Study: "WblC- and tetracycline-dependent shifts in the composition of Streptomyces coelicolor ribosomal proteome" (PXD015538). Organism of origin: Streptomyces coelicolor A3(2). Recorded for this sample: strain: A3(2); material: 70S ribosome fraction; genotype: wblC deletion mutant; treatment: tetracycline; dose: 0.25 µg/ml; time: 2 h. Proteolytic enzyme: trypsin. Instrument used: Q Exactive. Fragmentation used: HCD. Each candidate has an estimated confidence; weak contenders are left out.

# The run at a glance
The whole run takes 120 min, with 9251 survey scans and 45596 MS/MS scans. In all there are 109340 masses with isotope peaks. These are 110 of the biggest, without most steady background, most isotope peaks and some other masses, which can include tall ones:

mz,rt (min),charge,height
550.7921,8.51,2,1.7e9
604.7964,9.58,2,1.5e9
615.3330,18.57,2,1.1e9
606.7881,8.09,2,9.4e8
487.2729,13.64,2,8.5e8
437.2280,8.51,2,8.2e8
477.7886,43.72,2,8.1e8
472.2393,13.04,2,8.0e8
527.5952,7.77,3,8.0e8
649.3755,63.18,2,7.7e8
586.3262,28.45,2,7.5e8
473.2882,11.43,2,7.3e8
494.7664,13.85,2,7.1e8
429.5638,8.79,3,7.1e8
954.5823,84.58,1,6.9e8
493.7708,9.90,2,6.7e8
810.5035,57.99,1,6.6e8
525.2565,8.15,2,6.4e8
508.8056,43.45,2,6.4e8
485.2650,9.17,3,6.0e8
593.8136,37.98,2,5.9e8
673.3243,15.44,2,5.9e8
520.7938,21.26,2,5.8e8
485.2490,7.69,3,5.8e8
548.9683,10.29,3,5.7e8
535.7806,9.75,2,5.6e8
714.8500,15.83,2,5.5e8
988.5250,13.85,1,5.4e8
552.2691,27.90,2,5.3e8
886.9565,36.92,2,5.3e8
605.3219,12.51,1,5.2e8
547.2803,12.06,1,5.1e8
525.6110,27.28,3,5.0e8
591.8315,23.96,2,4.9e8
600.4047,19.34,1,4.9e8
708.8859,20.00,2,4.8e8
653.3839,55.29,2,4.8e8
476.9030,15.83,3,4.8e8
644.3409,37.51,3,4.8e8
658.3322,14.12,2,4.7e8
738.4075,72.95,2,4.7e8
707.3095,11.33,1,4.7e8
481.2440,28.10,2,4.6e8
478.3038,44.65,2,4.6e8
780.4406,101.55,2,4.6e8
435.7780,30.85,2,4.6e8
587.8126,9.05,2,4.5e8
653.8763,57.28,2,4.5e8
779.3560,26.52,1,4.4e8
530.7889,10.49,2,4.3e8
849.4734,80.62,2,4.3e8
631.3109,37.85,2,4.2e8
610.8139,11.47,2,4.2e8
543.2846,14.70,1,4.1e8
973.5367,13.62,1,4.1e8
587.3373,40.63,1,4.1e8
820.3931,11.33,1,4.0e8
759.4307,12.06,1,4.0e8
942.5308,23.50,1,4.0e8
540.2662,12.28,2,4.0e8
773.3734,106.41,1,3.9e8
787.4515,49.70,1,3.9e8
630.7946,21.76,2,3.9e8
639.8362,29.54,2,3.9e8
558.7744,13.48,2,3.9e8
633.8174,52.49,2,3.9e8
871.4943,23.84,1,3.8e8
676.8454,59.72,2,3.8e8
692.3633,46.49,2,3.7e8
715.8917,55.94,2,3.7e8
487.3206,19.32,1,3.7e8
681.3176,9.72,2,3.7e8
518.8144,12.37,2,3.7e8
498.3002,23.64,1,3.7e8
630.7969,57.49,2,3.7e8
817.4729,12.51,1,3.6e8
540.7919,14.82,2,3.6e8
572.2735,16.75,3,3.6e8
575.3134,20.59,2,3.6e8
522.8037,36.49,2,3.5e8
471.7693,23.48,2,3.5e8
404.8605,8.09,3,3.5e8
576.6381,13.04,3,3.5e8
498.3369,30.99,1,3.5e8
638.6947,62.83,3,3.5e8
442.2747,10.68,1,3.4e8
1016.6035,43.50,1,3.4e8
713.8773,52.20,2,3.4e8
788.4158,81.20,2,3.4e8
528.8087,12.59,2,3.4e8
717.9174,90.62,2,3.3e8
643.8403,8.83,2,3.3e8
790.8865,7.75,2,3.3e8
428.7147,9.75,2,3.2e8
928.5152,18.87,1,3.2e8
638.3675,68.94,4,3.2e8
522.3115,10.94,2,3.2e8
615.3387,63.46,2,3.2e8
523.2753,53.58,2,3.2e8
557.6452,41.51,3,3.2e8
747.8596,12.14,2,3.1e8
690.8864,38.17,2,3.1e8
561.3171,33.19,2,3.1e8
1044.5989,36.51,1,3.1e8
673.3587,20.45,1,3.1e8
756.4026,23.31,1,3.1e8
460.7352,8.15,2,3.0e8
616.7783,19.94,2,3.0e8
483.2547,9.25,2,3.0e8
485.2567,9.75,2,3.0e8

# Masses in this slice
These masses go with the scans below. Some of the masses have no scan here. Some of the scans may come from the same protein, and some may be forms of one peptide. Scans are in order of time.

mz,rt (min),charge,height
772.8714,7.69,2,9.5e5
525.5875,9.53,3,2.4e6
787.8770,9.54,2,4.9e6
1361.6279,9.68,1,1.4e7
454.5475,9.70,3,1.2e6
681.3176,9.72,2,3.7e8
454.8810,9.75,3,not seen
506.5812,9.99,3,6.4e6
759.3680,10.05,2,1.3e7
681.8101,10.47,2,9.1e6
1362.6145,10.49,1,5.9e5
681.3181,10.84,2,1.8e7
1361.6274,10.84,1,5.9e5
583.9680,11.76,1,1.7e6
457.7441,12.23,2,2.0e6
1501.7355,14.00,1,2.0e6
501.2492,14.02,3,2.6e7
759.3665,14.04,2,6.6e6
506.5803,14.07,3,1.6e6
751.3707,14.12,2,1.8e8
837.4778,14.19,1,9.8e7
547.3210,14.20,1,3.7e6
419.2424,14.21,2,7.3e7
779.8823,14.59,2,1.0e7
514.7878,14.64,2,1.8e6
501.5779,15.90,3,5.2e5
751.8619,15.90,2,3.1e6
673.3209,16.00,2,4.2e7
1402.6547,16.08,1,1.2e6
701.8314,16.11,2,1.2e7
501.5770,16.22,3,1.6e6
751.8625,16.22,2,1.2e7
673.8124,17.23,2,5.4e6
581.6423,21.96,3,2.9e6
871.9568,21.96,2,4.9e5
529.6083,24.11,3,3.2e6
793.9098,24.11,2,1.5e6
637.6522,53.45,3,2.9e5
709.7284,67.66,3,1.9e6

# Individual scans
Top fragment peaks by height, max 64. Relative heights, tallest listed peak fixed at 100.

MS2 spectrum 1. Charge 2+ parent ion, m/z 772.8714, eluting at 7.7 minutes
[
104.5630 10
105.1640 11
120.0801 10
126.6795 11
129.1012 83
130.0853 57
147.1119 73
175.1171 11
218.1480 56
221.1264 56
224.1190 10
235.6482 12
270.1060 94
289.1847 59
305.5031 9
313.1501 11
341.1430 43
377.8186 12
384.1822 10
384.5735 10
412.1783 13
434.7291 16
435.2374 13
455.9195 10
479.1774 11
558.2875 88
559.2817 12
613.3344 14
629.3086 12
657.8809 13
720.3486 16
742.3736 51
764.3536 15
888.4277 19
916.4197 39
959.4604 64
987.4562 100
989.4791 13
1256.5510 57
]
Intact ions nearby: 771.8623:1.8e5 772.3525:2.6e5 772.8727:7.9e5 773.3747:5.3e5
Peaks accounted for: no assignments
Candidates, best first: no reliable match

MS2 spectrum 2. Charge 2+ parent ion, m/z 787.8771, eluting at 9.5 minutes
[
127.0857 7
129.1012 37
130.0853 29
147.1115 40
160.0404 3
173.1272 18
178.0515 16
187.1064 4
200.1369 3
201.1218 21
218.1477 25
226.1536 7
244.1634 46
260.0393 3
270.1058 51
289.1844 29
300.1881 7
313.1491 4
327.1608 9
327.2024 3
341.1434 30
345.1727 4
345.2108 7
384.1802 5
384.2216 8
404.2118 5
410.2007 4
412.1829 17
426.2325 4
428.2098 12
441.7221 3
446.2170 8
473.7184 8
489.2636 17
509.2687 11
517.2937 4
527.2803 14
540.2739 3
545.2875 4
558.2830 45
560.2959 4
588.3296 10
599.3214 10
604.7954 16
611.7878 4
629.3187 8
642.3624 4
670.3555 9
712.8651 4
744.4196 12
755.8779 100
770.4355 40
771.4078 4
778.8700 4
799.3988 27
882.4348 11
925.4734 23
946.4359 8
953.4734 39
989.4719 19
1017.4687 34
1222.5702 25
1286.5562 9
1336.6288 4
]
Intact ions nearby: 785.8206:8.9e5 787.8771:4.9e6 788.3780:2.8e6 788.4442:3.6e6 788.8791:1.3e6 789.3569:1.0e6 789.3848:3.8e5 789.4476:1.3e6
Peaks accounted for:
| m/z | ion |
|---|---|
| 129.1012 | y1-18 |
| 130.0853 | y1-17 |
| 147.1115 | y1 |
| 200.1369 | y2-18 |
| 201.1218 | y2-17 |
| 218.1477 | y2 |
| 270.1058 | internal PGD |
| 289.1844 | y3 |
| 341.1434 | internal APGD |
| 404.2118 | y4 |
| 473.7184 | b8(2+) |
| 540.2739 | y6-18 |
| 558.2830 | y6 |
| 599.3214 | b5 |
| 629.3187 | y7 |
| 642.3624 | a6 |
| 670.3555 | b6 |
| 755.8779 | precursor-64(2+) |
| 771.4078 | a7 |
| 778.8700 | precursor-18(2+) |
| 799.3988 | b7 |
| 882.4348 | b8-64 |
| 946.4359 | b8 |
| 953.4734 | b9-64 |
| 989.4719 | a9 |
| 1017.4687 | b9 |
| 1222.5702 | b12-64 |
| 1286.5562 | b12 |
Candidates, best first:
* [+57.0215]-RLTGNAEM[+15.9949]APGDAAK | 65%
From: Large ribosomal subunit protein bL35 (rpmI, O88059), if the peptide is right

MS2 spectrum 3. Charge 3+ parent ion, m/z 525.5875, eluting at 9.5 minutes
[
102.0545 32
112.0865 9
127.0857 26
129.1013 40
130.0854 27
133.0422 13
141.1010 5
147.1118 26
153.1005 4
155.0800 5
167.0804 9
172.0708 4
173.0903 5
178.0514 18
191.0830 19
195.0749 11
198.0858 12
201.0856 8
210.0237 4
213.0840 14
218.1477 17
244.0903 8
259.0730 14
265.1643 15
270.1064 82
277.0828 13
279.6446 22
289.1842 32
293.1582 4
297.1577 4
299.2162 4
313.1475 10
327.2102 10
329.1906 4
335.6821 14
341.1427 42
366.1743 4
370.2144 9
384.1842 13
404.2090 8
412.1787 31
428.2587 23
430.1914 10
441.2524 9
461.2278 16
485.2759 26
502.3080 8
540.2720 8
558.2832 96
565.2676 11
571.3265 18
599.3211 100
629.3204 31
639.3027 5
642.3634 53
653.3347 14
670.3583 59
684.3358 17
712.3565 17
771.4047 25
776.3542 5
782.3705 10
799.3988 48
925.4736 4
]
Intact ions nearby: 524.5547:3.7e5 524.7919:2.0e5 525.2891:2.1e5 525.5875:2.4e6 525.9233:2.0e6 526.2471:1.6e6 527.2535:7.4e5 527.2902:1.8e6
Peaks accounted for:
| m/z | ion |
|---|---|
| 102.0545 | imm(E) |
| 112.0865 | imm(R-17) |
| 127.0857 | internal PG-28 |
| 129.1013 | y1-18 |
| 130.0854 | y1-17 |
| 147.1118 | y1 |
| 155.0800 | internal PG |
| 172.0708 | internal GN |
| 173.0903 | internal AE-28 |
| 201.0856 | internal AE |
| 218.1477 | y2 |
| 244.0903 | internal GDA |
| 259.0730 | internal EM[+15.9949]-18 |
| 270.1064 | internal PGD |
| 277.0828 | internal EM[+15.9949] |
| 279.6446 | y6(2+) |
| 289.1842 | y3 |
| 299.2162 | a2 |
| 327.2102 | b2 |
| 335.6821 | b6(2+) |
| 341.1427 | internal APGD |
| 404.2090 | y4 |
| 412.1787 | internal PGDAA |
| 428.2587 | b3 |
| 461.2278 | y5 |
| 485.2759 | b4 |
| 540.2720 | y6-18 |
| 558.2832 | y6 |
| 571.3265 | a5 |
| 599.3211 | b5 |
| 629.3204 | y7 |
| 642.3634 | a6 |
| 653.3347 | b6-17 |
| 670.3583 | b6 |
| 712.3565 | y8-64 |
| 771.4047 | a7 |
| 776.3542 | y8 |
| 782.3705 | b7-17 |
| 799.3988 | b7 |
Candidates, best first:
* [+57.0215]-RLTGNAEM[+15.9949]APGDAAK | 70%
From: Large ribosomal subunit protein bL35 (rpmI, O88059), if the peptide is right

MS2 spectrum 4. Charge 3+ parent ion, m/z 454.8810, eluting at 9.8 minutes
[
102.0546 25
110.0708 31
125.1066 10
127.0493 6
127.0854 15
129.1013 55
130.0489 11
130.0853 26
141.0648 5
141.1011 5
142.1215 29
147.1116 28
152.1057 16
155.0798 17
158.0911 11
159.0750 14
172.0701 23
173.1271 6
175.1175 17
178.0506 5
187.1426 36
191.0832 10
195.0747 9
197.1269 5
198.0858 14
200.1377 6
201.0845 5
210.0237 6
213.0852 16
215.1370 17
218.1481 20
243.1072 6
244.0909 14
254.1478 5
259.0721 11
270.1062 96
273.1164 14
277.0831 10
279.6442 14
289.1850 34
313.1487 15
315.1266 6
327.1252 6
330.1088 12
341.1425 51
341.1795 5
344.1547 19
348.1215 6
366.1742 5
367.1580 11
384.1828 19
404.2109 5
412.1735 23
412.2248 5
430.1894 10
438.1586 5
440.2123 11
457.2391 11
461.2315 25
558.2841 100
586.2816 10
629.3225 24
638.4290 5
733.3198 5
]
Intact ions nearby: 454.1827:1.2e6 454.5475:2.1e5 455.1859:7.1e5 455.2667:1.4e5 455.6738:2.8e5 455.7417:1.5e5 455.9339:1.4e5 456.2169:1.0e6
Peaks accounted for:
| m/z | ion |
|---|---|
| 102.0546 | imm(E) |
| 129.1013 | y1-18 |
| 130.0853 | y1-17 |
| 147.1116 | y1 |
| 187.1426 | a2 |
| 197.1269 | b2-18 |
| 200.1377 | y2-18 |
| 215.1370 | b2 |
| 218.1481 | y2 |
| 243.1072 | internal GNA |
| 244.0909 | internal GDA |
| 254.1478 | b3-18 |
| 270.1062 | internal PGD |
| 273.1164 | internal TGN |
| 279.6442 | y6(2+) |
| 289.1850 | y3 |
| 315.1266 | internal NAE |
| 330.1088 | internal AEM[+15.9949]-18 |
| 341.1425 | internal APGD |
| 344.1547 | internal TGNA |
| 348.1215 | internal AEM[+15.9949] |
| 404.2109 | y4 |
| 440.2123 | b5-17 |
| 457.2391 | b5 |
| 461.2315 | y5 |
| 558.2841 | y6 |
| 586.2816 | b6 |
| 629.3225 | y7 |
| 733.3198 | b7 |
Candidates, best first:
* LTGNAEM[+15.9949]APGDAAK selected as M+1 | 99%
From: Large ribosomal subunit protein bL35 (rpmI, O88059)

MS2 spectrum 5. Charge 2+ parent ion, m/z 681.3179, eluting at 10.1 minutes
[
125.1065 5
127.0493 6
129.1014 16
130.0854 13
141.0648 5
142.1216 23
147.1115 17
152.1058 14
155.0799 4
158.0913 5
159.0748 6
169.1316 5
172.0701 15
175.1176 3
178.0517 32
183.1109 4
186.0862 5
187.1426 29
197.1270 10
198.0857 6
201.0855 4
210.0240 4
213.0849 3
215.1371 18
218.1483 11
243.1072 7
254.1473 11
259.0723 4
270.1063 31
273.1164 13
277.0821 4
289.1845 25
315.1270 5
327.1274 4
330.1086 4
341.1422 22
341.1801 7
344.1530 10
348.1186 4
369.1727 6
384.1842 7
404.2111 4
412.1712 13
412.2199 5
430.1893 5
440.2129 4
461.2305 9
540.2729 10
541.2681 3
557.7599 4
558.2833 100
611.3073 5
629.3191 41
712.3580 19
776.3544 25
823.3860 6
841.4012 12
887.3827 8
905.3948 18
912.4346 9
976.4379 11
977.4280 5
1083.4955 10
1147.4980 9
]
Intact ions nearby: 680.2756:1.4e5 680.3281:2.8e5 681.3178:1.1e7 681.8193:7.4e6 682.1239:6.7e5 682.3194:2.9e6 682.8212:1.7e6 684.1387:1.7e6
Peaks accounted for:
| m/z | ion |
|---|---|
| 129.1014 | y1-18 |
| 130.0854 | y1-17 |
| 141.0648 | internal TG-18 |
| 147.1115 | y1 |
| 155.0799 | internal PG |
| 158.0913 | internal NA-28 |
| 159.0748 | internal TG |
| 172.0701 | internal GN |
| 186.0862 | internal NA |
| 187.1426 | a2 |
| 197.1270 | b2-18 |
| 201.0855 | internal AE |
| 215.1371 | b2 |
| 218.1483 | y2 |
| 243.1072 | internal GNA |
| 254.1473 | b3-18 |
| 259.0723 | internal EM[+15.9949]-18 |
| 270.1063 | internal PGD |
| 273.1164 | internal TGN |
| 277.0821 | internal EM[+15.9949] |
| 289.1845 | y3 |
| 315.1270 | internal NAE |
| 330.1086 | internal AEM[+15.9949]-18 |
| 341.1422 | internal APGD |
| 344.1530 | internal TGNA |
| 348.1186 | internal AEM[+15.9949] |
| 369.1727 | b4-17 |
| 404.2111 | y4 |
| 440.2129 | b5-17 |
| 461.2305 | y5 |
| 540.2729 | y6-18 |
| 558.2833 | y6 |
| 611.3073 | y7-18 |
| 629.3191 | y7 |
| 712.3580 | y8-64 |
| 776.3544 | y8 |
| 841.4012 | y9-64 |
| 887.3827 | y9-18 |
| 905.3948 | y9 |
| 912.4346 | y10-64 |
| 976.4379 | y10 |
| 1083.4955 | y12-64 |
| 1147.4980 | y12 |
Candidates, best first:
* LTGNAEM[+15.9949]APGDAAK | 99%
From: Large ribosomal subunit protein bL35 (rpmI, O88059)

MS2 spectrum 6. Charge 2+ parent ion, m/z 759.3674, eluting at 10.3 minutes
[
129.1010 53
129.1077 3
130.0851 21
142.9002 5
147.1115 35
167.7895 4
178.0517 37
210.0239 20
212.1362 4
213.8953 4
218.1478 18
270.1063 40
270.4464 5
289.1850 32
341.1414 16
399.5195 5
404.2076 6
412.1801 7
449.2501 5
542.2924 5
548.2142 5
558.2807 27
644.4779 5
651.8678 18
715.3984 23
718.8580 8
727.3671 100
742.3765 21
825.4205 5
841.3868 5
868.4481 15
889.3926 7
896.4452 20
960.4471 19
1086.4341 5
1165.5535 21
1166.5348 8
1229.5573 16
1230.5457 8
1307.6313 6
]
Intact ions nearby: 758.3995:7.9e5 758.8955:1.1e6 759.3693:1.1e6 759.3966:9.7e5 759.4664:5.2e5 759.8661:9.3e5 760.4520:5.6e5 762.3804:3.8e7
Against scan 5, the neutral mass is about 156.10 Da heavier. Shared peaks include scan 5's y1, y2, y3, y4 and y6.
Peaks accounted for:
| m/z | ion |
|---|---|
| 129.1010 | y1-18 |
| 130.0851 | y1-17 |
| 147.1115 | y1 |
| 218.1478 | y2 |
| 270.1063 | internal PGD |
| 289.1850 | y3 |
| 341.1414 | internal APGD |
| 404.2076 | y4 |
| 412.1801 | internal PGDAA |
| 542.2924 | b5 |
| 558.2807 | y6 |
| 727.3671 | precursor-64(2+) |
| 742.3765 | b7 |
| 896.4452 | b9-64 |
| 960.4471 | b9 |
| 1165.5535 | b12-64 |
| 1229.5573 | b12 |
| 1230.5457 | y13-18 |
Candidates, best first:
* RLTGNAEM[+15.9949]APGDAAK | 90%
From: Large ribosomal subunit protein bL35 (rpmI, O88059)

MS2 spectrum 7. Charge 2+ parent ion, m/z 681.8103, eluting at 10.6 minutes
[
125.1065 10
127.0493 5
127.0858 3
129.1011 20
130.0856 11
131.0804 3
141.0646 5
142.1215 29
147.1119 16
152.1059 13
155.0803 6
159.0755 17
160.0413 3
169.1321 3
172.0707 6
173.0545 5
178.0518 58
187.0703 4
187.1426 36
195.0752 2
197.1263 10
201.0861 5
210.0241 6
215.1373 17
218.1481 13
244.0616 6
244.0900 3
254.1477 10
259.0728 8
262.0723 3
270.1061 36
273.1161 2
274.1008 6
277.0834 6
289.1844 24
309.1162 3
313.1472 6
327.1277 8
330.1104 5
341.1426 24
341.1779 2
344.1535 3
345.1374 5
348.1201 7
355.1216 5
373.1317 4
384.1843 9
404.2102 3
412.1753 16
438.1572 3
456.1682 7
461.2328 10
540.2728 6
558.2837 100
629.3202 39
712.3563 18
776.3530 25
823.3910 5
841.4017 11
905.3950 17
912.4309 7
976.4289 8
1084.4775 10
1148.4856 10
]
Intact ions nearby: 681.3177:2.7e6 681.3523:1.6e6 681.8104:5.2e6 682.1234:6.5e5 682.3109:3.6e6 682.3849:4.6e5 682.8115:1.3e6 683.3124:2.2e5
Relative to scan 5, this peptide measures about 0.98 Da heavier. Recurring here: scan 5's y3, y4, y5, y6, y7, y8, y9 and y10. Moved by the same mass: that scan's y12 to 1148.4856.
Peaks accounted for:
| m/z | ion |
|---|---|
| 127.0858 | internal PG-28 |
| 129.1011 | y1-18 |
| 130.0856 | y1-17 |
| 131.0804 | internal TG-28 |
| 141.0646 | internal TG-18 |
| 147.1119 | y1 |
| 155.0803 | internal PG |
| 159.0755 | internal TG |
| 173.0545 | internal GN[+0.9840] |
| 187.0703 | internal N[+0.9840]A |
| 187.1426 | a2 |
| 197.1263 | b2-18 |
| 201.0861 | internal AE |
| 215.1373 | b2 |
| 218.1481 | y2 |
| 244.0900 | internal GN[+0.9840]A |
| 254.1477 | b3-18 |
| 259.0728 | internal EM[+15.9949]-18 |
| 270.1061 | internal PGD |
| 274.1008 | internal TGN[+0.9840] |
| 277.0834 | internal EM[+15.9949] |
| 289.1844 | y3 |
| 330.1104 | internal AEM[+15.9949]-18 |
| 341.1426 | internal APGD |
| 345.1374 | internal TGN[+0.9840]A |
| 348.1201 | internal AEM[+15.9949] |
| 373.1317 | internal GN[+0.9840]AE |
| 404.2102 | y4 |
| 461.2328 | y5 |
| 540.2728 | y6-18 |
| 558.2837 | y6 |
| 629.3202 | y7 |
| 712.3563 | y8-64 |
| 776.3530 | y8 |
| 841.4017 | y9-64 |
| 905.3950 | y9 |
| 912.4309 | y10-64 |
| 976.4289 | y10 |
| 1084.4775 | y12-64 |
| 1148.4856 | y12 |
Candidates, best first:
* LTGN[+0.9840]AEM[+15.9949]APGDAAK | 99%
From: Large ribosomal subunit protein bL35 (rpmI, O88059)

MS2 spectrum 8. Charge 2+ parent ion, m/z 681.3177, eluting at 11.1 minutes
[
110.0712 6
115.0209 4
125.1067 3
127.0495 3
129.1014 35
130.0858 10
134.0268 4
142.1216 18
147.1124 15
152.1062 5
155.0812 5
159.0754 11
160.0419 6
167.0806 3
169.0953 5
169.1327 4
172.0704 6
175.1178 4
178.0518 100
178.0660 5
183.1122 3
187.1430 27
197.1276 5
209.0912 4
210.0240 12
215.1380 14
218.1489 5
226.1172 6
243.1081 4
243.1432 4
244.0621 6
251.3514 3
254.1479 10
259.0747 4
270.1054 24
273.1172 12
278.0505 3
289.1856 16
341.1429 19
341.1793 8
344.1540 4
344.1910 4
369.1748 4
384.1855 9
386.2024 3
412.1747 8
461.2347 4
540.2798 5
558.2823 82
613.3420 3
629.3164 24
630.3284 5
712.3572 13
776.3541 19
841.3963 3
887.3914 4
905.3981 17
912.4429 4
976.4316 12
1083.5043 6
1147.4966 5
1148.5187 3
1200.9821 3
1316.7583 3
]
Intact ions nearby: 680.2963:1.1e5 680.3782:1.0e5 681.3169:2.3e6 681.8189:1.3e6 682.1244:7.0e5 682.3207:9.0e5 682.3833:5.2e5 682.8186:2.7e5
The same precursor as scan 5. Recurring here: scan 5's y3, y5, y6, y7, y8, y9, y10 and y12.
Peaks accounted for:
| m/z | ion |
|---|---|
| 129.1014 | y1-18 |
| 130.0858 | y1-17 |
| 147.1124 | y1 |
| 155.0812 | internal PG |
| 159.0754 | internal TG |
| 169.0953 | internal AP |
| 172.0704 | internal GN |
| 187.1430 | a2 |
| 197.1276 | b2-18 |
| 215.1380 | b2 |
| 218.1489 | y2 |
| 226.1172 | internal APG |
| 243.1081 | internal GNA |
| 254.1479 | b3-18 |
| 270.1054 | internal PGD |
| 273.1172 | internal TGN |
| 289.1856 | y3 |
| 341.1429 | internal APGD |
| 344.1540 | internal TGNA |
| 369.1748 | b4-17 |
| 386.2024 | b4 |
| 461.2347 | y5 |
| 540.2798 | y6-18 |
| 558.2823 | y6 |
| 629.3164 | y7 |
| 712.3572 | y8-64 |
| 776.3541 | y8 |
| 841.3963 | y9-64 |
| 887.3914 | y9-18 |
| 905.3981 | y9 |
| 912.4429 | y10-64 |
| 976.4316 | y10 |
| 1083.5043 | y12-64 |
| 1147.4966 | y12 |
Candidates, best first:
* LTGNAEM[+15.9949]APGDAAK | 99%
From: Large ribosomal subunit protein bL35 (rpmI, O88059)

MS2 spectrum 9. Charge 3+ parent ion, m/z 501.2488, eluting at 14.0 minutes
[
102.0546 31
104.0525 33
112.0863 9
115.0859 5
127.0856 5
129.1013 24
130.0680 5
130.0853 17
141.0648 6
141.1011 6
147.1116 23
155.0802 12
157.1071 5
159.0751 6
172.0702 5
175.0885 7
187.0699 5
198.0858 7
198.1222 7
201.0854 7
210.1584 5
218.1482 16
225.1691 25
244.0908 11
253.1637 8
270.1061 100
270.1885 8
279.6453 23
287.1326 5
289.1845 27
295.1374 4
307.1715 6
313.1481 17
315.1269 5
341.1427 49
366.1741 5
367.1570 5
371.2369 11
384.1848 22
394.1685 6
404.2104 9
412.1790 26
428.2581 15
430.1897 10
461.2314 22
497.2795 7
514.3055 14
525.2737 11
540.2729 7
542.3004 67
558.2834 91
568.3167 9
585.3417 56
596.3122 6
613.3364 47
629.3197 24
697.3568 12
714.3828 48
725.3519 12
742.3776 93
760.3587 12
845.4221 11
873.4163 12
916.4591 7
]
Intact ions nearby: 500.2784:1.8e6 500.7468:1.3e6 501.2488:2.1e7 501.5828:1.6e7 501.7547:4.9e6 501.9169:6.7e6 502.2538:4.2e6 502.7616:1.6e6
Relative to scan 6, this peptide measures about 16.00 Da lighter. Recurring here: that scan's b5, b7, y1, y2, y3, y4 and y6.
Peaks accounted for:
| m/z | ion |
|---|---|
| 102.0546 | imm(E) |
| 104.0525 | imm(M) |
| 112.0863 | imm(R-17) |
| 127.0856 | b2-17(2+) |
| 129.1013 | y1-18 |
| 130.0853 | y1-17 |
| 141.0648 | internal TG-18 |
| 147.1116 | y1 |
| 155.0802 | internal PG |
| 159.0751 | internal TG |
| 172.0702 | internal GN |
| 187.0699 | internal DA |
| 201.0854 | internal AE |
| 218.1482 | y2 |
| 244.0908 | internal GDA |
| 253.1637 | b2-17 |
| 270.1061 | internal PGD |
| 270.1885 | b2 |
| 279.6453 | y6(2+) |
| 289.1845 | y3 |
| 307.1715 | b6(2+) |
| 315.1269 | internal NAE |
| 341.1427 | internal APGD |
| 371.2369 | b3 |
| 404.2104 | y4 |
| 412.1790 | internal PGDAA |
| 428.2581 | b4 |
| 461.2314 | y5 |
| 514.3055 | a5 |
| 525.2737 | b5-17 |
| 540.2729 | y6-18 |
| 542.3004 | b5 |
| 558.2834 | y6 |
| 585.3417 | a6 |
| 596.3122 | b6-17 |
| 613.3364 | b6 |
| 629.3197 | y7 |
| 714.3828 | a7 |
| 725.3519 | b7-17 |
| 742.3776 | b7 |
| 760.3587 | y8 |
| 845.4221 | a8 |
| 873.4163 | b8 |
Candidates, best first:
* RLTGNAEMAPGDAAK | 99%
From: Large ribosomal subunit protein bL35 (rpmI, O88059)

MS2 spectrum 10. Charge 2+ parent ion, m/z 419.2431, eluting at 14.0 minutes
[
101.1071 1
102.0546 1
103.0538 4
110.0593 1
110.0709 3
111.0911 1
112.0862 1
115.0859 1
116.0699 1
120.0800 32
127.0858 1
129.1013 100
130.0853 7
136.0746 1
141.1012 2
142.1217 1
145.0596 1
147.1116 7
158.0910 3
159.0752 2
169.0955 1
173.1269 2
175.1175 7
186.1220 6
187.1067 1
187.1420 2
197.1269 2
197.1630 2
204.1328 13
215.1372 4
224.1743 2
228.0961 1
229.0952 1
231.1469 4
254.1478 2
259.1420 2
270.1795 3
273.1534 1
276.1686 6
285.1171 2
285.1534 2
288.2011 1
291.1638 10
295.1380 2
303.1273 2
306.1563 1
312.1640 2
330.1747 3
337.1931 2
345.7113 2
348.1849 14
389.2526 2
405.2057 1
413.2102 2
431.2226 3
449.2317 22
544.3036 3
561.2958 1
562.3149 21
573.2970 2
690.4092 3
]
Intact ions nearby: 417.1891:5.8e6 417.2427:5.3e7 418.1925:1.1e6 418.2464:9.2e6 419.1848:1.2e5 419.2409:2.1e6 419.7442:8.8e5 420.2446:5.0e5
Peaks accounted for:
| m/z | ion |
|---|---|
| 101.1071 | imm(K) |
| 120.0800 | imm(F) |
| 129.1013 | y1-18 |
| 130.0853 | y1-17 |
| 145.0596 | internal GS |
| 147.1116 | y1 |
| 159.0752 | internal TG |
| 186.1220 | y2-18 |
| 187.1067 | y2-17 |
| 187.1420 | internal IT-28 |
| 197.1269 | internal IT-18 |
| 204.1328 | y2 |
| 215.1372 | internal IT |
| 259.1420 | b2-17 |
| 273.1534 | y3-18 |
| 276.1686 | b2 |
| 291.1638 | y3 |
| 303.1273 | internal TGSG |
| 330.1747 | y4-18 |
| 337.1931 | y7-17(2+) |
| 345.7113 | y7(2+) |
| 348.1849 | y4 |
| 389.2526 | b3 |
| 431.2226 | y5-18 |
| 449.2317 | y5 |
| 544.3036 | y6-18 |
| 562.3149 | y6 |
| 690.4092 | y7 |
Candidates, best first:
* FKITGSGK | 99%
From: Large ribosomal subunit protein bL35 (rpmI, O88059)

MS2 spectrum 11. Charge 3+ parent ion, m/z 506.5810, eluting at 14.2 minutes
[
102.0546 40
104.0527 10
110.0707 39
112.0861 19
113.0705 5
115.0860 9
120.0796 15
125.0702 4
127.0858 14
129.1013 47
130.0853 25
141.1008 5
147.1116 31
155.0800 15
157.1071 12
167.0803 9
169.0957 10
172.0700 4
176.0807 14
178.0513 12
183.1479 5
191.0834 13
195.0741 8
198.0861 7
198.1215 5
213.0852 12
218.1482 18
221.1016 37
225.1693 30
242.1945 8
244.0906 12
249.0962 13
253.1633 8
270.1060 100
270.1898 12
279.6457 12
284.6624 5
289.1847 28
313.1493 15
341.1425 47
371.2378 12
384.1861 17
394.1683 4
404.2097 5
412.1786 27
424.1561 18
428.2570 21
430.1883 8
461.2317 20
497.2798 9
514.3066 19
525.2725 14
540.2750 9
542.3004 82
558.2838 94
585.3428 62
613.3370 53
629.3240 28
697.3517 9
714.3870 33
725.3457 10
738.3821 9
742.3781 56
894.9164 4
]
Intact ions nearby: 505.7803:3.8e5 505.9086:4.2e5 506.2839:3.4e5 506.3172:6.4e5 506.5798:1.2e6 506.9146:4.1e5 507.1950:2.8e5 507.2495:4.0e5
Same neutral mass as scan 6, in a different charge state, but 4 min later. Shared peaks include that scan's b5, b7, y1, y2, y3, y4 and y6.
Peaks accounted for:
| m/z | ion |
|---|---|
| 102.0546 | imm(E) |
| 104.0527 | imm(M) |
| 112.0861 | imm(R-17) |
| 127.0858 | b2-17(2+) |
| 129.1013 | y1-18 |
| 130.0853 | y1-17 |
| 141.1008 | internal AP-28 |
| 147.1116 | y1 |
| 155.0800 | internal PG |
| 169.0957 | internal AP |
| 172.0700 | internal GN |
| 218.1482 | y2 |
| 242.1945 | a2 |
| 244.0906 | internal GDA |
| 253.1633 | b2-17 |
| 270.1060 | internal PGD |
| 270.1898 | b2 |
| 279.6457 | y6(2+) |
| 289.1847 | y3 |
| 341.1425 | internal APGD |
| 371.2378 | b3 |
| 404.2097 | y4 |
| 412.1786 | internal PGDAA |
| 428.2570 | b4 |
| 461.2317 | y5 |
| 514.3066 | a5 |
| 525.2725 | b5-17 |
| 540.2750 | y6-18 |
| 542.3004 | b5 |
| 558.2838 | y6 |
| 585.3428 | a6 |
| 613.3370 | b6 |
| 629.3240 | y7 |
| 714.3870 | a7 |
| 725.3457 | b7-17 |
| 742.3781 | b7 |
Candidates, best first:
* RLTGNAEM[+15.9949]APGDAAK | 99%
From: Large ribosomal subunit protein bL35 (rpmI, O88059)

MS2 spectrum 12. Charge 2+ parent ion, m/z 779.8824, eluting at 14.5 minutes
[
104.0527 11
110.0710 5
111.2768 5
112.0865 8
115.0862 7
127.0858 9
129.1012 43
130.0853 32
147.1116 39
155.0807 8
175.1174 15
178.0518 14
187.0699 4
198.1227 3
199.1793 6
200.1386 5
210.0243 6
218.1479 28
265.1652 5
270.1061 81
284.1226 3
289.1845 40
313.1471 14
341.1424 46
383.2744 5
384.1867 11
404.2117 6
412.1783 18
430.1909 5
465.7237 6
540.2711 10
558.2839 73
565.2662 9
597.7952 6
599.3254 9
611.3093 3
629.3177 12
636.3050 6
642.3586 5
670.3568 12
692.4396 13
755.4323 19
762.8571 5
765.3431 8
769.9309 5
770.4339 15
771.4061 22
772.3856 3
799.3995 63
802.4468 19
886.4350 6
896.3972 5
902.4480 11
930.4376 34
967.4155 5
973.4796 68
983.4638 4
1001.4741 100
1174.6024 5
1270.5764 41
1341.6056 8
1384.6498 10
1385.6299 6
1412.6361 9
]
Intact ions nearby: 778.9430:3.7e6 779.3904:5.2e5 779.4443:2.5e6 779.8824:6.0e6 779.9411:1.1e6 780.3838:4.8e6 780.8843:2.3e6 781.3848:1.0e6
Peaks accounted for:
| m/z | ion |
|---|---|
| 104.0527 | imm(M) |
| 112.0865 | imm(R-17) |
| 127.0858 | internal PG-28 |
| 129.1012 | y1-18 |
| 130.0853 | y1-17 |
| 147.1116 | y1 |
| 155.0807 | internal PG |
| 187.0699 | internal DA |
| 200.1386 | y2-18 |
| 218.1479 | y2 |
| 270.1061 | internal PGD |
| 289.1845 | y3 |
| 341.1424 | internal APGD |
| 404.2117 | y4 |
| 412.1783 | internal PGDAA |
| 465.7237 | b8(2+) |
| 540.2711 | y6-18 |
| 558.2839 | y6 |
| 599.3254 | b5 |
| 611.3093 | y7-18 |
| 629.3177 | y7 |
| 642.3586 | a6 |
| 670.3568 | b6 |
| 771.4061 | a7 |
| 799.3995 | b7 |
| 902.4480 | a8 |
| 930.4376 | b8 |
| 973.4796 | a9 |
| 983.4638 | b9-18 |
| 1001.4741 | b9 |
| 1270.5764 | b12 |
| 1341.6056 | b13 |
| 1384.6498 | a14 |
| 1412.6361 | b14 |
Candidates, best first:
* [+57.0215]-RLTGNAEMAPGDAAK | 40%
From: Large ribosomal subunit protein bL35 (rpmI, O88059), if the peptide is right

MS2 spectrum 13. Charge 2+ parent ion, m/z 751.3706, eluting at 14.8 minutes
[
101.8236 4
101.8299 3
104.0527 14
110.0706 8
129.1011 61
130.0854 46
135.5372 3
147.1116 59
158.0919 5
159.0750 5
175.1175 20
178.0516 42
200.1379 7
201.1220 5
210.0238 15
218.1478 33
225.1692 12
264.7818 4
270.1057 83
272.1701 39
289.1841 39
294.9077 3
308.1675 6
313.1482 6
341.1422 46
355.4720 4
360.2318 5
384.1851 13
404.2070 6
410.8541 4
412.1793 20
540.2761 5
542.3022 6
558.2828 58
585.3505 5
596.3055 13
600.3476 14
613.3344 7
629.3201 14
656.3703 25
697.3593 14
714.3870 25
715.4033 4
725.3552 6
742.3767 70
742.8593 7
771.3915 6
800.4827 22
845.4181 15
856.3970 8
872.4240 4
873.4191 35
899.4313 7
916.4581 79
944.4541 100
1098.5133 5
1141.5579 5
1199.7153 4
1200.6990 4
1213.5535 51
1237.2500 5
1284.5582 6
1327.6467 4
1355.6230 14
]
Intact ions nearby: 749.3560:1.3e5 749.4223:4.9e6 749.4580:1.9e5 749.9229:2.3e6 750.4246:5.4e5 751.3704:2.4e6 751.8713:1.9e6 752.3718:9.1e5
The same neutral mass as scan 9, in a different charge state. The peaks in common include scan 9's b7, b8, y1, y2, y3, y4, y6 and y7.
Peaks accounted for:
| m/z | ion |
|---|---|
| 104.0527 | imm(M) |
| 129.1011 | y1-18 |
| 130.0854 | y1-17 |
| 147.1116 | y1 |
| 159.0750 | internal TG |
| 200.1379 | y2-18 |
| 201.1220 | y2-17 |
| 218.1478 | y2 |
| 270.1057 | internal PGD |
| 289.1841 | y3 |
| 341.1422 | internal APGD |
| 404.2070 | y4 |
| 412.1793 | internal PGDAA |
| 540.2761 | y6-18 |
| 542.3022 | b5 |
| 558.2828 | y6 |
| 596.3055 | b6-17 |
| 613.3344 | b6 |
| 629.3201 | y7 |
| 714.3870 | a7 |
| 725.3552 | b7-17 |
| 742.3767 | b7 |
| 742.8593 | precursor-17(2+) |
| 845.4181 | a8 |
| 856.3970 | b8-17 |
| 873.4191 | b8 |
| 916.4581 | a9 |
| 944.4541 | b9 |
| 1213.5535 | b12 |
| 1355.6230 | b14 |
Candidates, best first:
* RLTGNAEMAPGDAAK | 99%
From: Large ribosomal subunit protein bL35 (rpmI, O88059)

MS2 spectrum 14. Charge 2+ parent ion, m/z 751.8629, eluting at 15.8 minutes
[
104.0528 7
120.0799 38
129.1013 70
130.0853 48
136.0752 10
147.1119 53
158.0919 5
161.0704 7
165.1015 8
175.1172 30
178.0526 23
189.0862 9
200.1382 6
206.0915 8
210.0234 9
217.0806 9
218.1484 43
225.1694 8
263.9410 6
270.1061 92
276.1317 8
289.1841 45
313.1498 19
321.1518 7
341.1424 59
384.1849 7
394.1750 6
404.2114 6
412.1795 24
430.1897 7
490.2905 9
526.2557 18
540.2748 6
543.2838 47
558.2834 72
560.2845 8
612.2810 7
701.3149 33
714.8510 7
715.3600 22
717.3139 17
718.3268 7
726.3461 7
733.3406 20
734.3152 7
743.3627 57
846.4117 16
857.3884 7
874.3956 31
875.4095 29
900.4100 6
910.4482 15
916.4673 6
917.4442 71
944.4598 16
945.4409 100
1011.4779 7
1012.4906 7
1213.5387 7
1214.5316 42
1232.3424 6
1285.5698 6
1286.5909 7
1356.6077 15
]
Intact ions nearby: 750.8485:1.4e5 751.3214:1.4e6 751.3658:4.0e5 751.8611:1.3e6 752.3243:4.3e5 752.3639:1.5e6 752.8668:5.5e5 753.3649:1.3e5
Relative to scan 13, this peptide measures about 0.98 Da heavier. Shared peaks include that scan's y1, y2, y3, y4 and y6. Shifted by that mass: scan 13's b5 to 543.2838, b7 to 743.3627, b8 to 874.3956, b9 to 945.4409, b12 to 1214.5316.
Peaks accounted for:
| m/z | ion |
|---|---|
| 104.0528 | imm(M) |
| 129.1013 | y1-18 |
| 130.0853 | y1-17 |
| 147.1119 | y1 |
| 200.1382 | y2-18 |
| 218.1484 | y2 |
| 270.1061 | internal PGD |
| 289.1841 | y3 |
| 341.1424 | internal APGD |
| 404.2114 | y4 |
| 412.1795 | internal PGDAA |
| 526.2557 | b5-17 |
| 540.2748 | y6-18 |
| 543.2838 | b5 |
| 558.2834 | y6 |
| 743.3627 | b7 |
| 846.4117 | a8 |
| 874.3956 | b8 |
| 917.4442 | a9 |
| 945.4409 | b9 |
| 1214.5316 | b12 |
| 1285.5698 | b13 |
| 1356.6077 | b14 |
Candidates, best first:
* RLTGN[+0.9840]AEMAPGDAAK | 90%
From: Large ribosomal subunit protein bL35 (rpmI, O88059)

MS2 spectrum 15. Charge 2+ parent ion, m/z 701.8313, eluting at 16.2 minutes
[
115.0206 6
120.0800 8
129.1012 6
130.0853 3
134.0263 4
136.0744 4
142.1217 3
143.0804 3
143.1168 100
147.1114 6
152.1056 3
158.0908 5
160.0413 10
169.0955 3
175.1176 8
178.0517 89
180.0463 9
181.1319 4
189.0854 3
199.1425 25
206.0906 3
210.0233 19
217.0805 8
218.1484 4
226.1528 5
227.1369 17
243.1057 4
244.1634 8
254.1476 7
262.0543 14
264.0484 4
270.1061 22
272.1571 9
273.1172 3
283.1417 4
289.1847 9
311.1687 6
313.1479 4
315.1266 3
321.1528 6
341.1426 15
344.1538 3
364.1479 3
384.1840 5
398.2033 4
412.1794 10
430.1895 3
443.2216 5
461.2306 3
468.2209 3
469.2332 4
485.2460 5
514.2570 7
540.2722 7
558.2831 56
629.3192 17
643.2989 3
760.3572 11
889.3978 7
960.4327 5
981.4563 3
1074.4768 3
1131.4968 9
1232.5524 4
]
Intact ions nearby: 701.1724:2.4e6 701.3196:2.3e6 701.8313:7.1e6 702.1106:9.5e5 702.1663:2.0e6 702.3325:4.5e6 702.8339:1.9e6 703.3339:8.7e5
Against scan 5, the neutral mass is about 41.03 Da heavier. The peaks in common include that scan's y1, y2, y3, y5, y6 and y7.
Peaks accounted for:
| m/z | ion |
|---|---|
| 129.1012 | y1-18 |
| 130.0853 | y1-17 |
| 143.0804 | internal AA |
| 143.1168 | a1 |
| 147.1114 | y1 |
| 169.0955 | internal AP |
| 218.1484 | y2 |
| 243.1057 | internal GNA |
| 244.1634 | a2 |
| 254.1476 | b2-18 |
| 270.1061 | internal PGD |
| 272.1571 | b2 |
| 273.1172 | internal TGN |
| 289.1847 | y3 |
| 311.1687 | b3-18 |
| 315.1266 | internal NAE |
| 341.1426 | internal APGD |
| 344.1538 | internal TGNA |
| 412.1794 | internal PGDAA |
| 443.2216 | b4 |
| 461.2306 | y5 |
| 514.2570 | b5 |
| 540.2722 | y6-18 |
| 558.2831 | y6 |
| 629.3192 | y7 |
| 643.2989 | b6 |
| 760.3572 | y8 |
| 889.3978 | y9 |
| 960.4327 | y10 |
| 1074.4768 | y11 |
| 1131.4968 | y12 |
| 1232.5524 | y13 |
Candidates, best first:
* [+57.0215]-LTGNAEMAPGDAAK | 90%
From: Large ribosomal subunit protein bL35 (rpmI, O88059)

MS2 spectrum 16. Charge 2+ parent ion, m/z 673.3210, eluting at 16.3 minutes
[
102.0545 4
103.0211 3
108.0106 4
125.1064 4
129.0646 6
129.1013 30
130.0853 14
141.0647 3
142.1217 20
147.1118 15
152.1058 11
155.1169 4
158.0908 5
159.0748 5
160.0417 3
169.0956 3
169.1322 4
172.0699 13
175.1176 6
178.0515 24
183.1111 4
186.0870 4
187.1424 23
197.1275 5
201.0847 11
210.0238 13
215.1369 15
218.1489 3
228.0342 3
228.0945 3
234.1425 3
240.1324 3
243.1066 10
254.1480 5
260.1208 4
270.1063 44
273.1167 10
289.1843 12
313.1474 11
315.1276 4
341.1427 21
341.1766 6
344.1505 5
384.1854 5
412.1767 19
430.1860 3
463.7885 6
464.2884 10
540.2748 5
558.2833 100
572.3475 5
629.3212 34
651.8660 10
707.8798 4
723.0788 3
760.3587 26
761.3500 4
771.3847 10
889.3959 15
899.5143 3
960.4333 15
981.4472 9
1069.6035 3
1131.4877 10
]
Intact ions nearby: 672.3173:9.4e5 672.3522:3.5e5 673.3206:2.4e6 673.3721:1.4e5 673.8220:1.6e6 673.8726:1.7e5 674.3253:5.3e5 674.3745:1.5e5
Compared with scan 15, the neutral mass is about 57.02 Da lighter. Recurring here: that scan's y2, y3, y6, y7, y8, y9, y10 and y12. Shifted by that mass: that scan's b2 to 215.1369.
Peaks accounted for:
| m/z | ion |
|---|---|
| 102.0545 | imm(E) |
| 129.1013 | y1-18 |
| 130.0853 | y1-17 |
| 141.0647 | internal TG-18 |
| 147.1118 | y1 |
| 158.0908 | internal NA-28 |
| 159.0748 | internal TG |
| 169.0956 | internal AP |
| 172.0699 | internal GN |
| 186.0870 | internal NA |
| 187.1424 | a2 |
| 197.1275 | b2-18 |
| 201.0847 | internal AE |
| 215.1369 | b2 |
| 218.1489 | y2 |
| 243.1066 | internal GNA |
| 254.1480 | b3-18 |
| 270.1063 | internal PGD |
| 273.1167 | internal TGN |
| 289.1843 | y3 |
| 315.1276 | internal NAE |
| 341.1427 | internal APGD |
| 344.1505 | internal TGNA |
| 412.1767 | internal PGDAA |
| 540.2748 | y6-18 |
| 558.2833 | y6 |
| 629.3212 | y7 |
| 760.3587 | y8 |
| 889.3959 | y9 |
| 960.4333 | y10 |
| 1131.4877 | y12 |
Candidates, best first:
* LTGNAEMAPGDAAK | 99%
From: Large ribosomal subunit protein bL35 (rpmI, O88059)

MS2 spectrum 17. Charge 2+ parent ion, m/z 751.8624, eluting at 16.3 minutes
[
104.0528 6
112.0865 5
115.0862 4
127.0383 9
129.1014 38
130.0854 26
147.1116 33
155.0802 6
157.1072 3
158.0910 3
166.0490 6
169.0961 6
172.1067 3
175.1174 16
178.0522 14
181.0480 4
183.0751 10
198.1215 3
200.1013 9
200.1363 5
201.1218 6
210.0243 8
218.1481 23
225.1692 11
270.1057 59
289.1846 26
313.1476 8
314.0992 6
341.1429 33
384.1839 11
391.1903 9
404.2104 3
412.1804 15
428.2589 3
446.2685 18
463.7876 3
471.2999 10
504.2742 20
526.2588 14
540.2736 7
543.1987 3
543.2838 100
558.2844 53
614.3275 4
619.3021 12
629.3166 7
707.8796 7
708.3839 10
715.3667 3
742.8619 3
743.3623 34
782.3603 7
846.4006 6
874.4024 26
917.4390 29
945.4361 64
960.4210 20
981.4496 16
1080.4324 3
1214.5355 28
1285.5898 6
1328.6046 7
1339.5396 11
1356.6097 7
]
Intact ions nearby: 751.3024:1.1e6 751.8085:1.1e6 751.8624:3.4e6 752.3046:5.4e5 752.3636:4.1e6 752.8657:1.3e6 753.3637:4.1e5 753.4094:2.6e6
Same precursor as scan 14. The peaks in common include that scan's b9, b12, b14, y1, y2, y3, y4 and y6.
Peaks accounted for:
| m/z | ion |
|---|---|
| 104.0528 | imm(M) |
| 112.0865 | imm(R-17) |
| 129.1014 | y1-18 |
| 130.0854 | y1-17 |
| 147.1116 | y1 |
| 155.0802 | internal PG |
| 169.0961 | internal AP |
| 200.1363 | y2-18 |
| 201.1218 | y2-17 |
| 218.1481 | y2 |
| 270.1057 | internal PGD |
| 289.1846 | y3 |
| 341.1429 | internal APGD |
| 404.2104 | y4 |
| 412.1804 | internal PGDAA |
| 428.2589 | b4 |
| 526.2588 | b5-17 |
| 540.2736 | y6-18 |
| 543.2838 | b5 |
| 558.2844 | y6 |
| 629.3166 | y7 |
| 715.3667 | a7 |
| 742.8619 | precursor-18(2+) |
| 743.3623 | b7 |
| 846.4006 | a8 |
| 874.4024 | b8 |
| 917.4390 | a9 |
| 945.4361 | b9 |
| 1214.5355 | b12 |
| 1328.6046 | y14-18 |
| 1356.6097 | b14 |
Candidates, best first:
* RLTGN[+0.9840]AEMAPGDAAK | 99%
From: Large ribosomal subunit protein bL35 (rpmI, O88059)

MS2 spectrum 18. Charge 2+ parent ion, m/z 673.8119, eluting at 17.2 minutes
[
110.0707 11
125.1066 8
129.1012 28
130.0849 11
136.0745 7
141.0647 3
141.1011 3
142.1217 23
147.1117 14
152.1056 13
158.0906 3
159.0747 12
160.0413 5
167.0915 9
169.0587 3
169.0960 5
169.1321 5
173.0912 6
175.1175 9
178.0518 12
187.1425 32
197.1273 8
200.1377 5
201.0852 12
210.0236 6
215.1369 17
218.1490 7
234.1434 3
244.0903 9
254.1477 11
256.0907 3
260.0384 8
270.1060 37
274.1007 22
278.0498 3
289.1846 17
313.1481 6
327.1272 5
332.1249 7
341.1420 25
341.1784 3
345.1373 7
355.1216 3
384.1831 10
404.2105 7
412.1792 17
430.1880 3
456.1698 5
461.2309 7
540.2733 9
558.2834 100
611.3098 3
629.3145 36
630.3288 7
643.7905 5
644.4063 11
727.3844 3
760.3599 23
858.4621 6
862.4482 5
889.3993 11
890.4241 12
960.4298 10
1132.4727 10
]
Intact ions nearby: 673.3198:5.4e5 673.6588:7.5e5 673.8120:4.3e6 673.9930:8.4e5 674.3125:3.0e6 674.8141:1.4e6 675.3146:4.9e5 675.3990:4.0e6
Relative to scan 16, this peptide measures about 0.98 Da heavier. The peaks in common include that scan's y1, y2, y3, y6, y7, y8, y9 and y10.
Peaks accounted for:
| m/z | ion |
|---|---|
| 129.1012 | y1-18 |
| 130.0849 | y1-17 |
| 141.0647 | internal TG-18 |
| 141.1011 | internal AP-28 |
| 147.1117 | y1 |
| 159.0747 | internal TG |
| 169.0960 | internal AP |
| 173.0912 | internal AE-28 |
| 187.1425 | a2 |
| 197.1273 | b2-18 |
| 200.1377 | y2-18 |
| 201.0852 | internal AE |
| 215.1369 | b2 |
| 218.1490 | y2 |
| 244.0903 | internal GN[+0.9840]A |
| 254.1477 | b3-18 |
| 256.0907 | internal TGN[+0.9840]-18 |
| 270.1060 | internal PGD |
| 274.1007 | internal TGN[+0.9840] |
| 289.1846 | y3 |
| 332.1249 | internal AEM |
| 341.1420 | internal APGD |
| 345.1373 | internal TGN[+0.9840]A |
| 404.2105 | y4 |
| 412.1792 | internal PGDAA |
| 461.2309 | y5 |
| 540.2733 | y6-18 |
| 558.2834 | y6 |
| 611.3098 | y7-18 |
| 629.3145 | y7 |
| 760.3599 | y8 |
| 889.3993 | y9 |
| 960.4298 | y10 |
Candidates, best first:
* LTGN[+0.9840]AEMAPGDAAK | 99%
From: Large ribosomal subunit protein bL35 (rpmI, O88059)

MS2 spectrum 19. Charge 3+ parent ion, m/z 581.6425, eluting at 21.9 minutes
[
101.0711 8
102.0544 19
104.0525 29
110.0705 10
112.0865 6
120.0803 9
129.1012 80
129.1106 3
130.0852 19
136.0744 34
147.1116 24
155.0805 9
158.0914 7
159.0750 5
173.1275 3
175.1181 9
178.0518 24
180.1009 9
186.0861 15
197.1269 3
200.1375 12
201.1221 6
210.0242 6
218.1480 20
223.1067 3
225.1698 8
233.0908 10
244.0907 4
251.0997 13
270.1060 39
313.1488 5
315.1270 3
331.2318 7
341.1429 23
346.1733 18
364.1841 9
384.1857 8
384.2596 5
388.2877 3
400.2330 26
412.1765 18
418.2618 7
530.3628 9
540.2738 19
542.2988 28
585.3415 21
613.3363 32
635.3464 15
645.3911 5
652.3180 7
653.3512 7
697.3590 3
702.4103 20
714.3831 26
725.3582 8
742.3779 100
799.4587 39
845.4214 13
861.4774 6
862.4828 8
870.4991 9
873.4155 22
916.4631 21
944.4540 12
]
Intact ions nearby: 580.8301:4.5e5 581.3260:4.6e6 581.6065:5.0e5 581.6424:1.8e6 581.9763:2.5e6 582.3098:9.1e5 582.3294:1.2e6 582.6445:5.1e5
Compared with scan 13, the neutral mass is about 241.18 Da heavier. Shared peaks include scan 13's b5, b6, b7, b8, b9 and y1. Shifted by that mass: that scan's y3 to 530.3628 (y5 here), y4 to 645.3911 (y6 here), y6 to 799.4587 (y8 here), y7 to 870.4991 (y9 here).
Peaks accounted for:
| m/z | ion |
|---|---|
| 102.0544 | imm(E) |
| 104.0525 | imm(M) |
| 112.0865 | imm(R-17) |
| 129.1012 | y1-18 |
| 129.1106 | a1 |
| 130.0852 | y1-17 |
| 147.1116 | y1 |
| 244.0907 | internal GDA |
| 270.1060 | internal PGD |
| 315.1270 | internal NAE |
| 341.1429 | internal APGD |
| 384.2596 | internal AAKI |
| 388.2877 | y3 |
| 400.2330 | y8(2+) |
| 412.1765 | internal PGDAA |
| 530.3628 | y5 |
| 540.2738 | internal PGDAAK |
| 542.2988 | b5 |
| 585.3415 | a6 |
| 613.3363 | b6 |
| 645.3911 | y6 |
| 702.4103 | y7 |
| 714.3831 | a7 |
| 725.3582 | b7-17 |
| 742.3779 | b7 |
| 799.4587 | y8 |
| 845.4214 | a8 |
| 870.4991 | y9 |
| 873.4155 | b8 |
| 916.4631 | a9 |
| 944.4540 | b9 |
Candidates, best first:
* RLTGNAEMAPGDAAKIK | 99%
From: Large ribosomal subunit protein bL35 (rpmI, O88059)

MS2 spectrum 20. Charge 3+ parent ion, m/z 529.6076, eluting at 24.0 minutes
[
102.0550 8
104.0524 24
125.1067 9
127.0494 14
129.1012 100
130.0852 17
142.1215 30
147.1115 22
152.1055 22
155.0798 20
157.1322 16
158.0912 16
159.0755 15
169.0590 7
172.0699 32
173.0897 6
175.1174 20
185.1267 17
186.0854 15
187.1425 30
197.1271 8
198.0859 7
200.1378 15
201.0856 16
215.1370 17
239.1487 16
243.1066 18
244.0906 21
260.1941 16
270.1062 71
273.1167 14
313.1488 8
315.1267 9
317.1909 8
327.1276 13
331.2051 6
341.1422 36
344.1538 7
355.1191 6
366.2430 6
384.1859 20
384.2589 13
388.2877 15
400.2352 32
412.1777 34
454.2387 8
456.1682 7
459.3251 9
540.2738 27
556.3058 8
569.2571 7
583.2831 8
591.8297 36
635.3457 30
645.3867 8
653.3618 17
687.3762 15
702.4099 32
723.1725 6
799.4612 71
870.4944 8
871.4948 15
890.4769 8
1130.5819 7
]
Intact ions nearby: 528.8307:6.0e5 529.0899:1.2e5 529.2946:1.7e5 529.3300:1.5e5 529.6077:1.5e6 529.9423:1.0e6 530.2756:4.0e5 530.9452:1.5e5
Relative to scan 19, this peptide measures about 156.10 Da lighter. Recurring here: scan 19's y1, y3, y6, y7, y8, y8(2+) and y9.
Peaks accounted for:
| m/z | ion |
|---|---|
| 102.0550 | imm(E) |
| 104.0524 | imm(M) |
| 129.1012 | y1-18 |
| 130.0852 | y1-17 |
| 147.1115 | y1 |
| 187.1425 | a2 |
| 197.1271 | b2-18 |
| 215.1370 | b2 |
| 243.1066 | internal GNA |
| 244.0906 | internal GDA |
| 260.1941 | y2 |
| 270.1062 | internal PGD |
| 273.1167 | internal TGN |
| 315.1267 | internal NAE |
| 341.1422 | internal APGD |
| 344.1538 | internal TGNA |
| 384.2589 | internal AAKI |
| 388.2877 | y3 |
| 400.2352 | y8(2+) |
| 412.1777 | internal PGDAA |
| 459.3251 | y4 |
| 540.2738 | internal PGDAAK |
| 569.2571 | b6-17 |
| 645.3867 | y6 |
| 702.4099 | y7 |
| 799.4612 | y8 |
| 870.4944 | y9 |
| 1130.5819 | y11 |
Candidates, best first:
* LTGNAEMAPGDAAKIK | 99%
From: Large ribosomal subunit protein bL35 (rpmI, O88059)

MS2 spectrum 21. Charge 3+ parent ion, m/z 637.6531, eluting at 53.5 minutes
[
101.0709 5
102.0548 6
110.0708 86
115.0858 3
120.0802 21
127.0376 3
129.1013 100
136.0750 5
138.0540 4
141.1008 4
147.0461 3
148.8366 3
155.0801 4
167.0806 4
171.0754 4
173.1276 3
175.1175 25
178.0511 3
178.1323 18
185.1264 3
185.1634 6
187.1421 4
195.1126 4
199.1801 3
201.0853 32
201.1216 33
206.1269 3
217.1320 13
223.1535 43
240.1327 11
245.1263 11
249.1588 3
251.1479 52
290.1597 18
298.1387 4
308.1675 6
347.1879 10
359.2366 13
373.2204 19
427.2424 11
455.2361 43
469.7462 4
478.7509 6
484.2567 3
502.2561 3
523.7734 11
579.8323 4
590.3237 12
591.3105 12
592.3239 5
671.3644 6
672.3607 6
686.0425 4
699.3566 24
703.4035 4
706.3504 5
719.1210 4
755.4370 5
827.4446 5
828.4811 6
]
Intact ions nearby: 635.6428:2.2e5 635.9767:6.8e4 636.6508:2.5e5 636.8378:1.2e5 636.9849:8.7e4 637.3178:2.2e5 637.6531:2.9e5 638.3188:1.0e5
Peaks accounted for: no assignments
Candidates, best first: no reliable match

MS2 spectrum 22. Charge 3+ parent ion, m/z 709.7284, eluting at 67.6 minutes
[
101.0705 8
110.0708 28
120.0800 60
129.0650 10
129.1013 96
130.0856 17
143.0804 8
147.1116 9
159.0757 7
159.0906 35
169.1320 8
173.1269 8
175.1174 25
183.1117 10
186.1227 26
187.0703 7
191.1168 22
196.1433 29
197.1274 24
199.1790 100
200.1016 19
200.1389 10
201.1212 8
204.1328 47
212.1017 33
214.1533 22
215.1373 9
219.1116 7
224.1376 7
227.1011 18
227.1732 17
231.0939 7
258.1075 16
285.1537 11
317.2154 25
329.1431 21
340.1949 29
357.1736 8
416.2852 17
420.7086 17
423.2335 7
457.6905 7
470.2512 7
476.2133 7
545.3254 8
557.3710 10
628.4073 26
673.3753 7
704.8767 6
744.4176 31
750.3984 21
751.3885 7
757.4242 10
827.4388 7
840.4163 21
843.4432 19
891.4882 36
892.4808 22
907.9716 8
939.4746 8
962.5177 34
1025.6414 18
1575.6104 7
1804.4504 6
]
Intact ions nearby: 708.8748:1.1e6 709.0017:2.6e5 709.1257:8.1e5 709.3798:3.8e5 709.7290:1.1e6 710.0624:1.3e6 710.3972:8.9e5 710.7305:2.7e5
Peaks accounted for:
| m/z | ion |
|---|---|
| 101.0705 | imm(Q) |
| 120.0800 | imm(F) |
| 129.1013 | y1-18 |
| 130.0856 | y1-17 |
| 147.1116 | y1 |
| 186.1227 | y2-18 |
| 199.1790 | a2 |
| 204.1328 | y2 |
| 227.1732 | b2 |
| 285.1537 | internal NVA |
| 317.2154 | y3 |
| 329.1431 | internal AQE |
| 340.1949 | internal PNK |
| 357.1736 | internal QEV |
| 416.2852 | y4 |
| 476.2133 | internal FAQE |
| 545.3254 | y5 |
| 673.3753 | y6 |
| 744.4176 | y7 |
| 891.4882 | y8 |
| 962.5177 | y9 |
Candidates, best first:
* LLPNKTVGENVAFAQEVIGK | 99%
From: Cell division ATP-binding protein FtsE (ftsE, Q9L1S6)

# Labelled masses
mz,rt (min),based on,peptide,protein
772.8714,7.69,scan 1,unassigned,-
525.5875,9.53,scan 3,[+57.0215]-RLTGNAEM[+15.9949]APGDAAK (uncertain),"rpmI, if the peptide is right"
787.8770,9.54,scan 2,[+57.0215]-RLTGNAEM[+15.9949]APGDAAK (uncertain),"rpmI, if the peptide is right"
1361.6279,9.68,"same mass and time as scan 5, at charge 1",LTGNAEM[+15.9949]APGDAAK,rpmI
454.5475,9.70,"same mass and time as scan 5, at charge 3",LTGNAEM[+15.9949]APGDAAK,rpmI
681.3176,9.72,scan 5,LTGNAEM[+15.9949]APGDAAK,rpmI
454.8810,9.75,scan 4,LTGNAEM[+15.9949]APGDAAK selected as M+1,rpmI
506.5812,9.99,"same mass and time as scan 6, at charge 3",RLTGNAEM[+15.9949]APGDAAK,rpmI
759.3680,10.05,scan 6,RLTGNAEM[+15.9949]APGDAAK,rpmI
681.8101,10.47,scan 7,LTGN[+0.9840]AEM[+15.9949]APGDAAK,rpmI
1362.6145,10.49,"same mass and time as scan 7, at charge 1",LTGN[+0.9840]AEM[+15.9949]APGDAAK,rpmI
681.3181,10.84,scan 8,LTGNAEM[+15.9949]APGDAAK,rpmI
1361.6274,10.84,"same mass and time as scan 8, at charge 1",LTGNAEM[+15.9949]APGDAAK,rpmI
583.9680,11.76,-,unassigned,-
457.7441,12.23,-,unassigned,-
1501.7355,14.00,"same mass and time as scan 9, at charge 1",RLTGNAEMAPGDAAK,rpmI
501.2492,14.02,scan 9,RLTGNAEMAPGDAAK,rpmI
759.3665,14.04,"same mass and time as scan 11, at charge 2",RLTGNAEM[+15.9949]APGDAAK,rpmI
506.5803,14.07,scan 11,RLTGNAEM[+15.9949]APGDAAK,rpmI
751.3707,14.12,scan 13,RLTGNAEMAPGDAAK,rpmI
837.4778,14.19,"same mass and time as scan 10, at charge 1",FKITGSGK,rpmI
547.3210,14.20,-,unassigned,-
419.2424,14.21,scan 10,FKITGSGK,rpmI
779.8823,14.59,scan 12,[+57.0215]-RLTGNAEMAPGDAAK (only a guess),"rpmI, if the peptide is right"
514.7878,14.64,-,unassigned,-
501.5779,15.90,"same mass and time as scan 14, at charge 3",RLTGN[+0.9840]AEMAPGDAAK,rpmI
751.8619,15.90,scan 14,RLTGN[+0.9840]AEMAPGDAAK,rpmI
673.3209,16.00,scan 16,LTGNAEMAPGDAAK,rpmI
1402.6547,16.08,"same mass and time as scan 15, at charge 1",[+57.0215]-LTGNAEMAPGDAAK,rpmI
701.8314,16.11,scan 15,[+57.0215]-LTGNAEMAPGDAAK,rpmI
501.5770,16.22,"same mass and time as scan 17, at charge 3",RLTGN[+0.9840]AEMAPGDAAK,rpmI
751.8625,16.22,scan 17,RLTGN[+0.9840]AEMAPGDAAK,rpmI
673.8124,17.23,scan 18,LTGN[+0.9840]AEMAPGDAAK,rpmI
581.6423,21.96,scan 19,RLTGNAEMAPGDAAKIK,rpmI
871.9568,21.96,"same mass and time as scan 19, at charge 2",RLTGNAEMAPGDAAKIK,rpmI
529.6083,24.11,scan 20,LTGNAEMAPGDAAKIK,rpmI
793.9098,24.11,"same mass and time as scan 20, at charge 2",LTGNAEMAPGDAAKIK,rpmI
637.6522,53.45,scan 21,unassigned,-
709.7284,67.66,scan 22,LLPNKTVGENVAFAQEVIGK,ftsE

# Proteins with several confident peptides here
- Scans 4, 5, 6, 7, 8, 9, 10, 11, 13, 14, 15, 16, 17, 18, 19 and 20: 5 peptides of Large ribosomal subunit protein bL35 (rpmI, O88059). These scans cover residues 14-21 and 43-59 of its 64 residues. Scans 2, 3 and 12 may belong here too.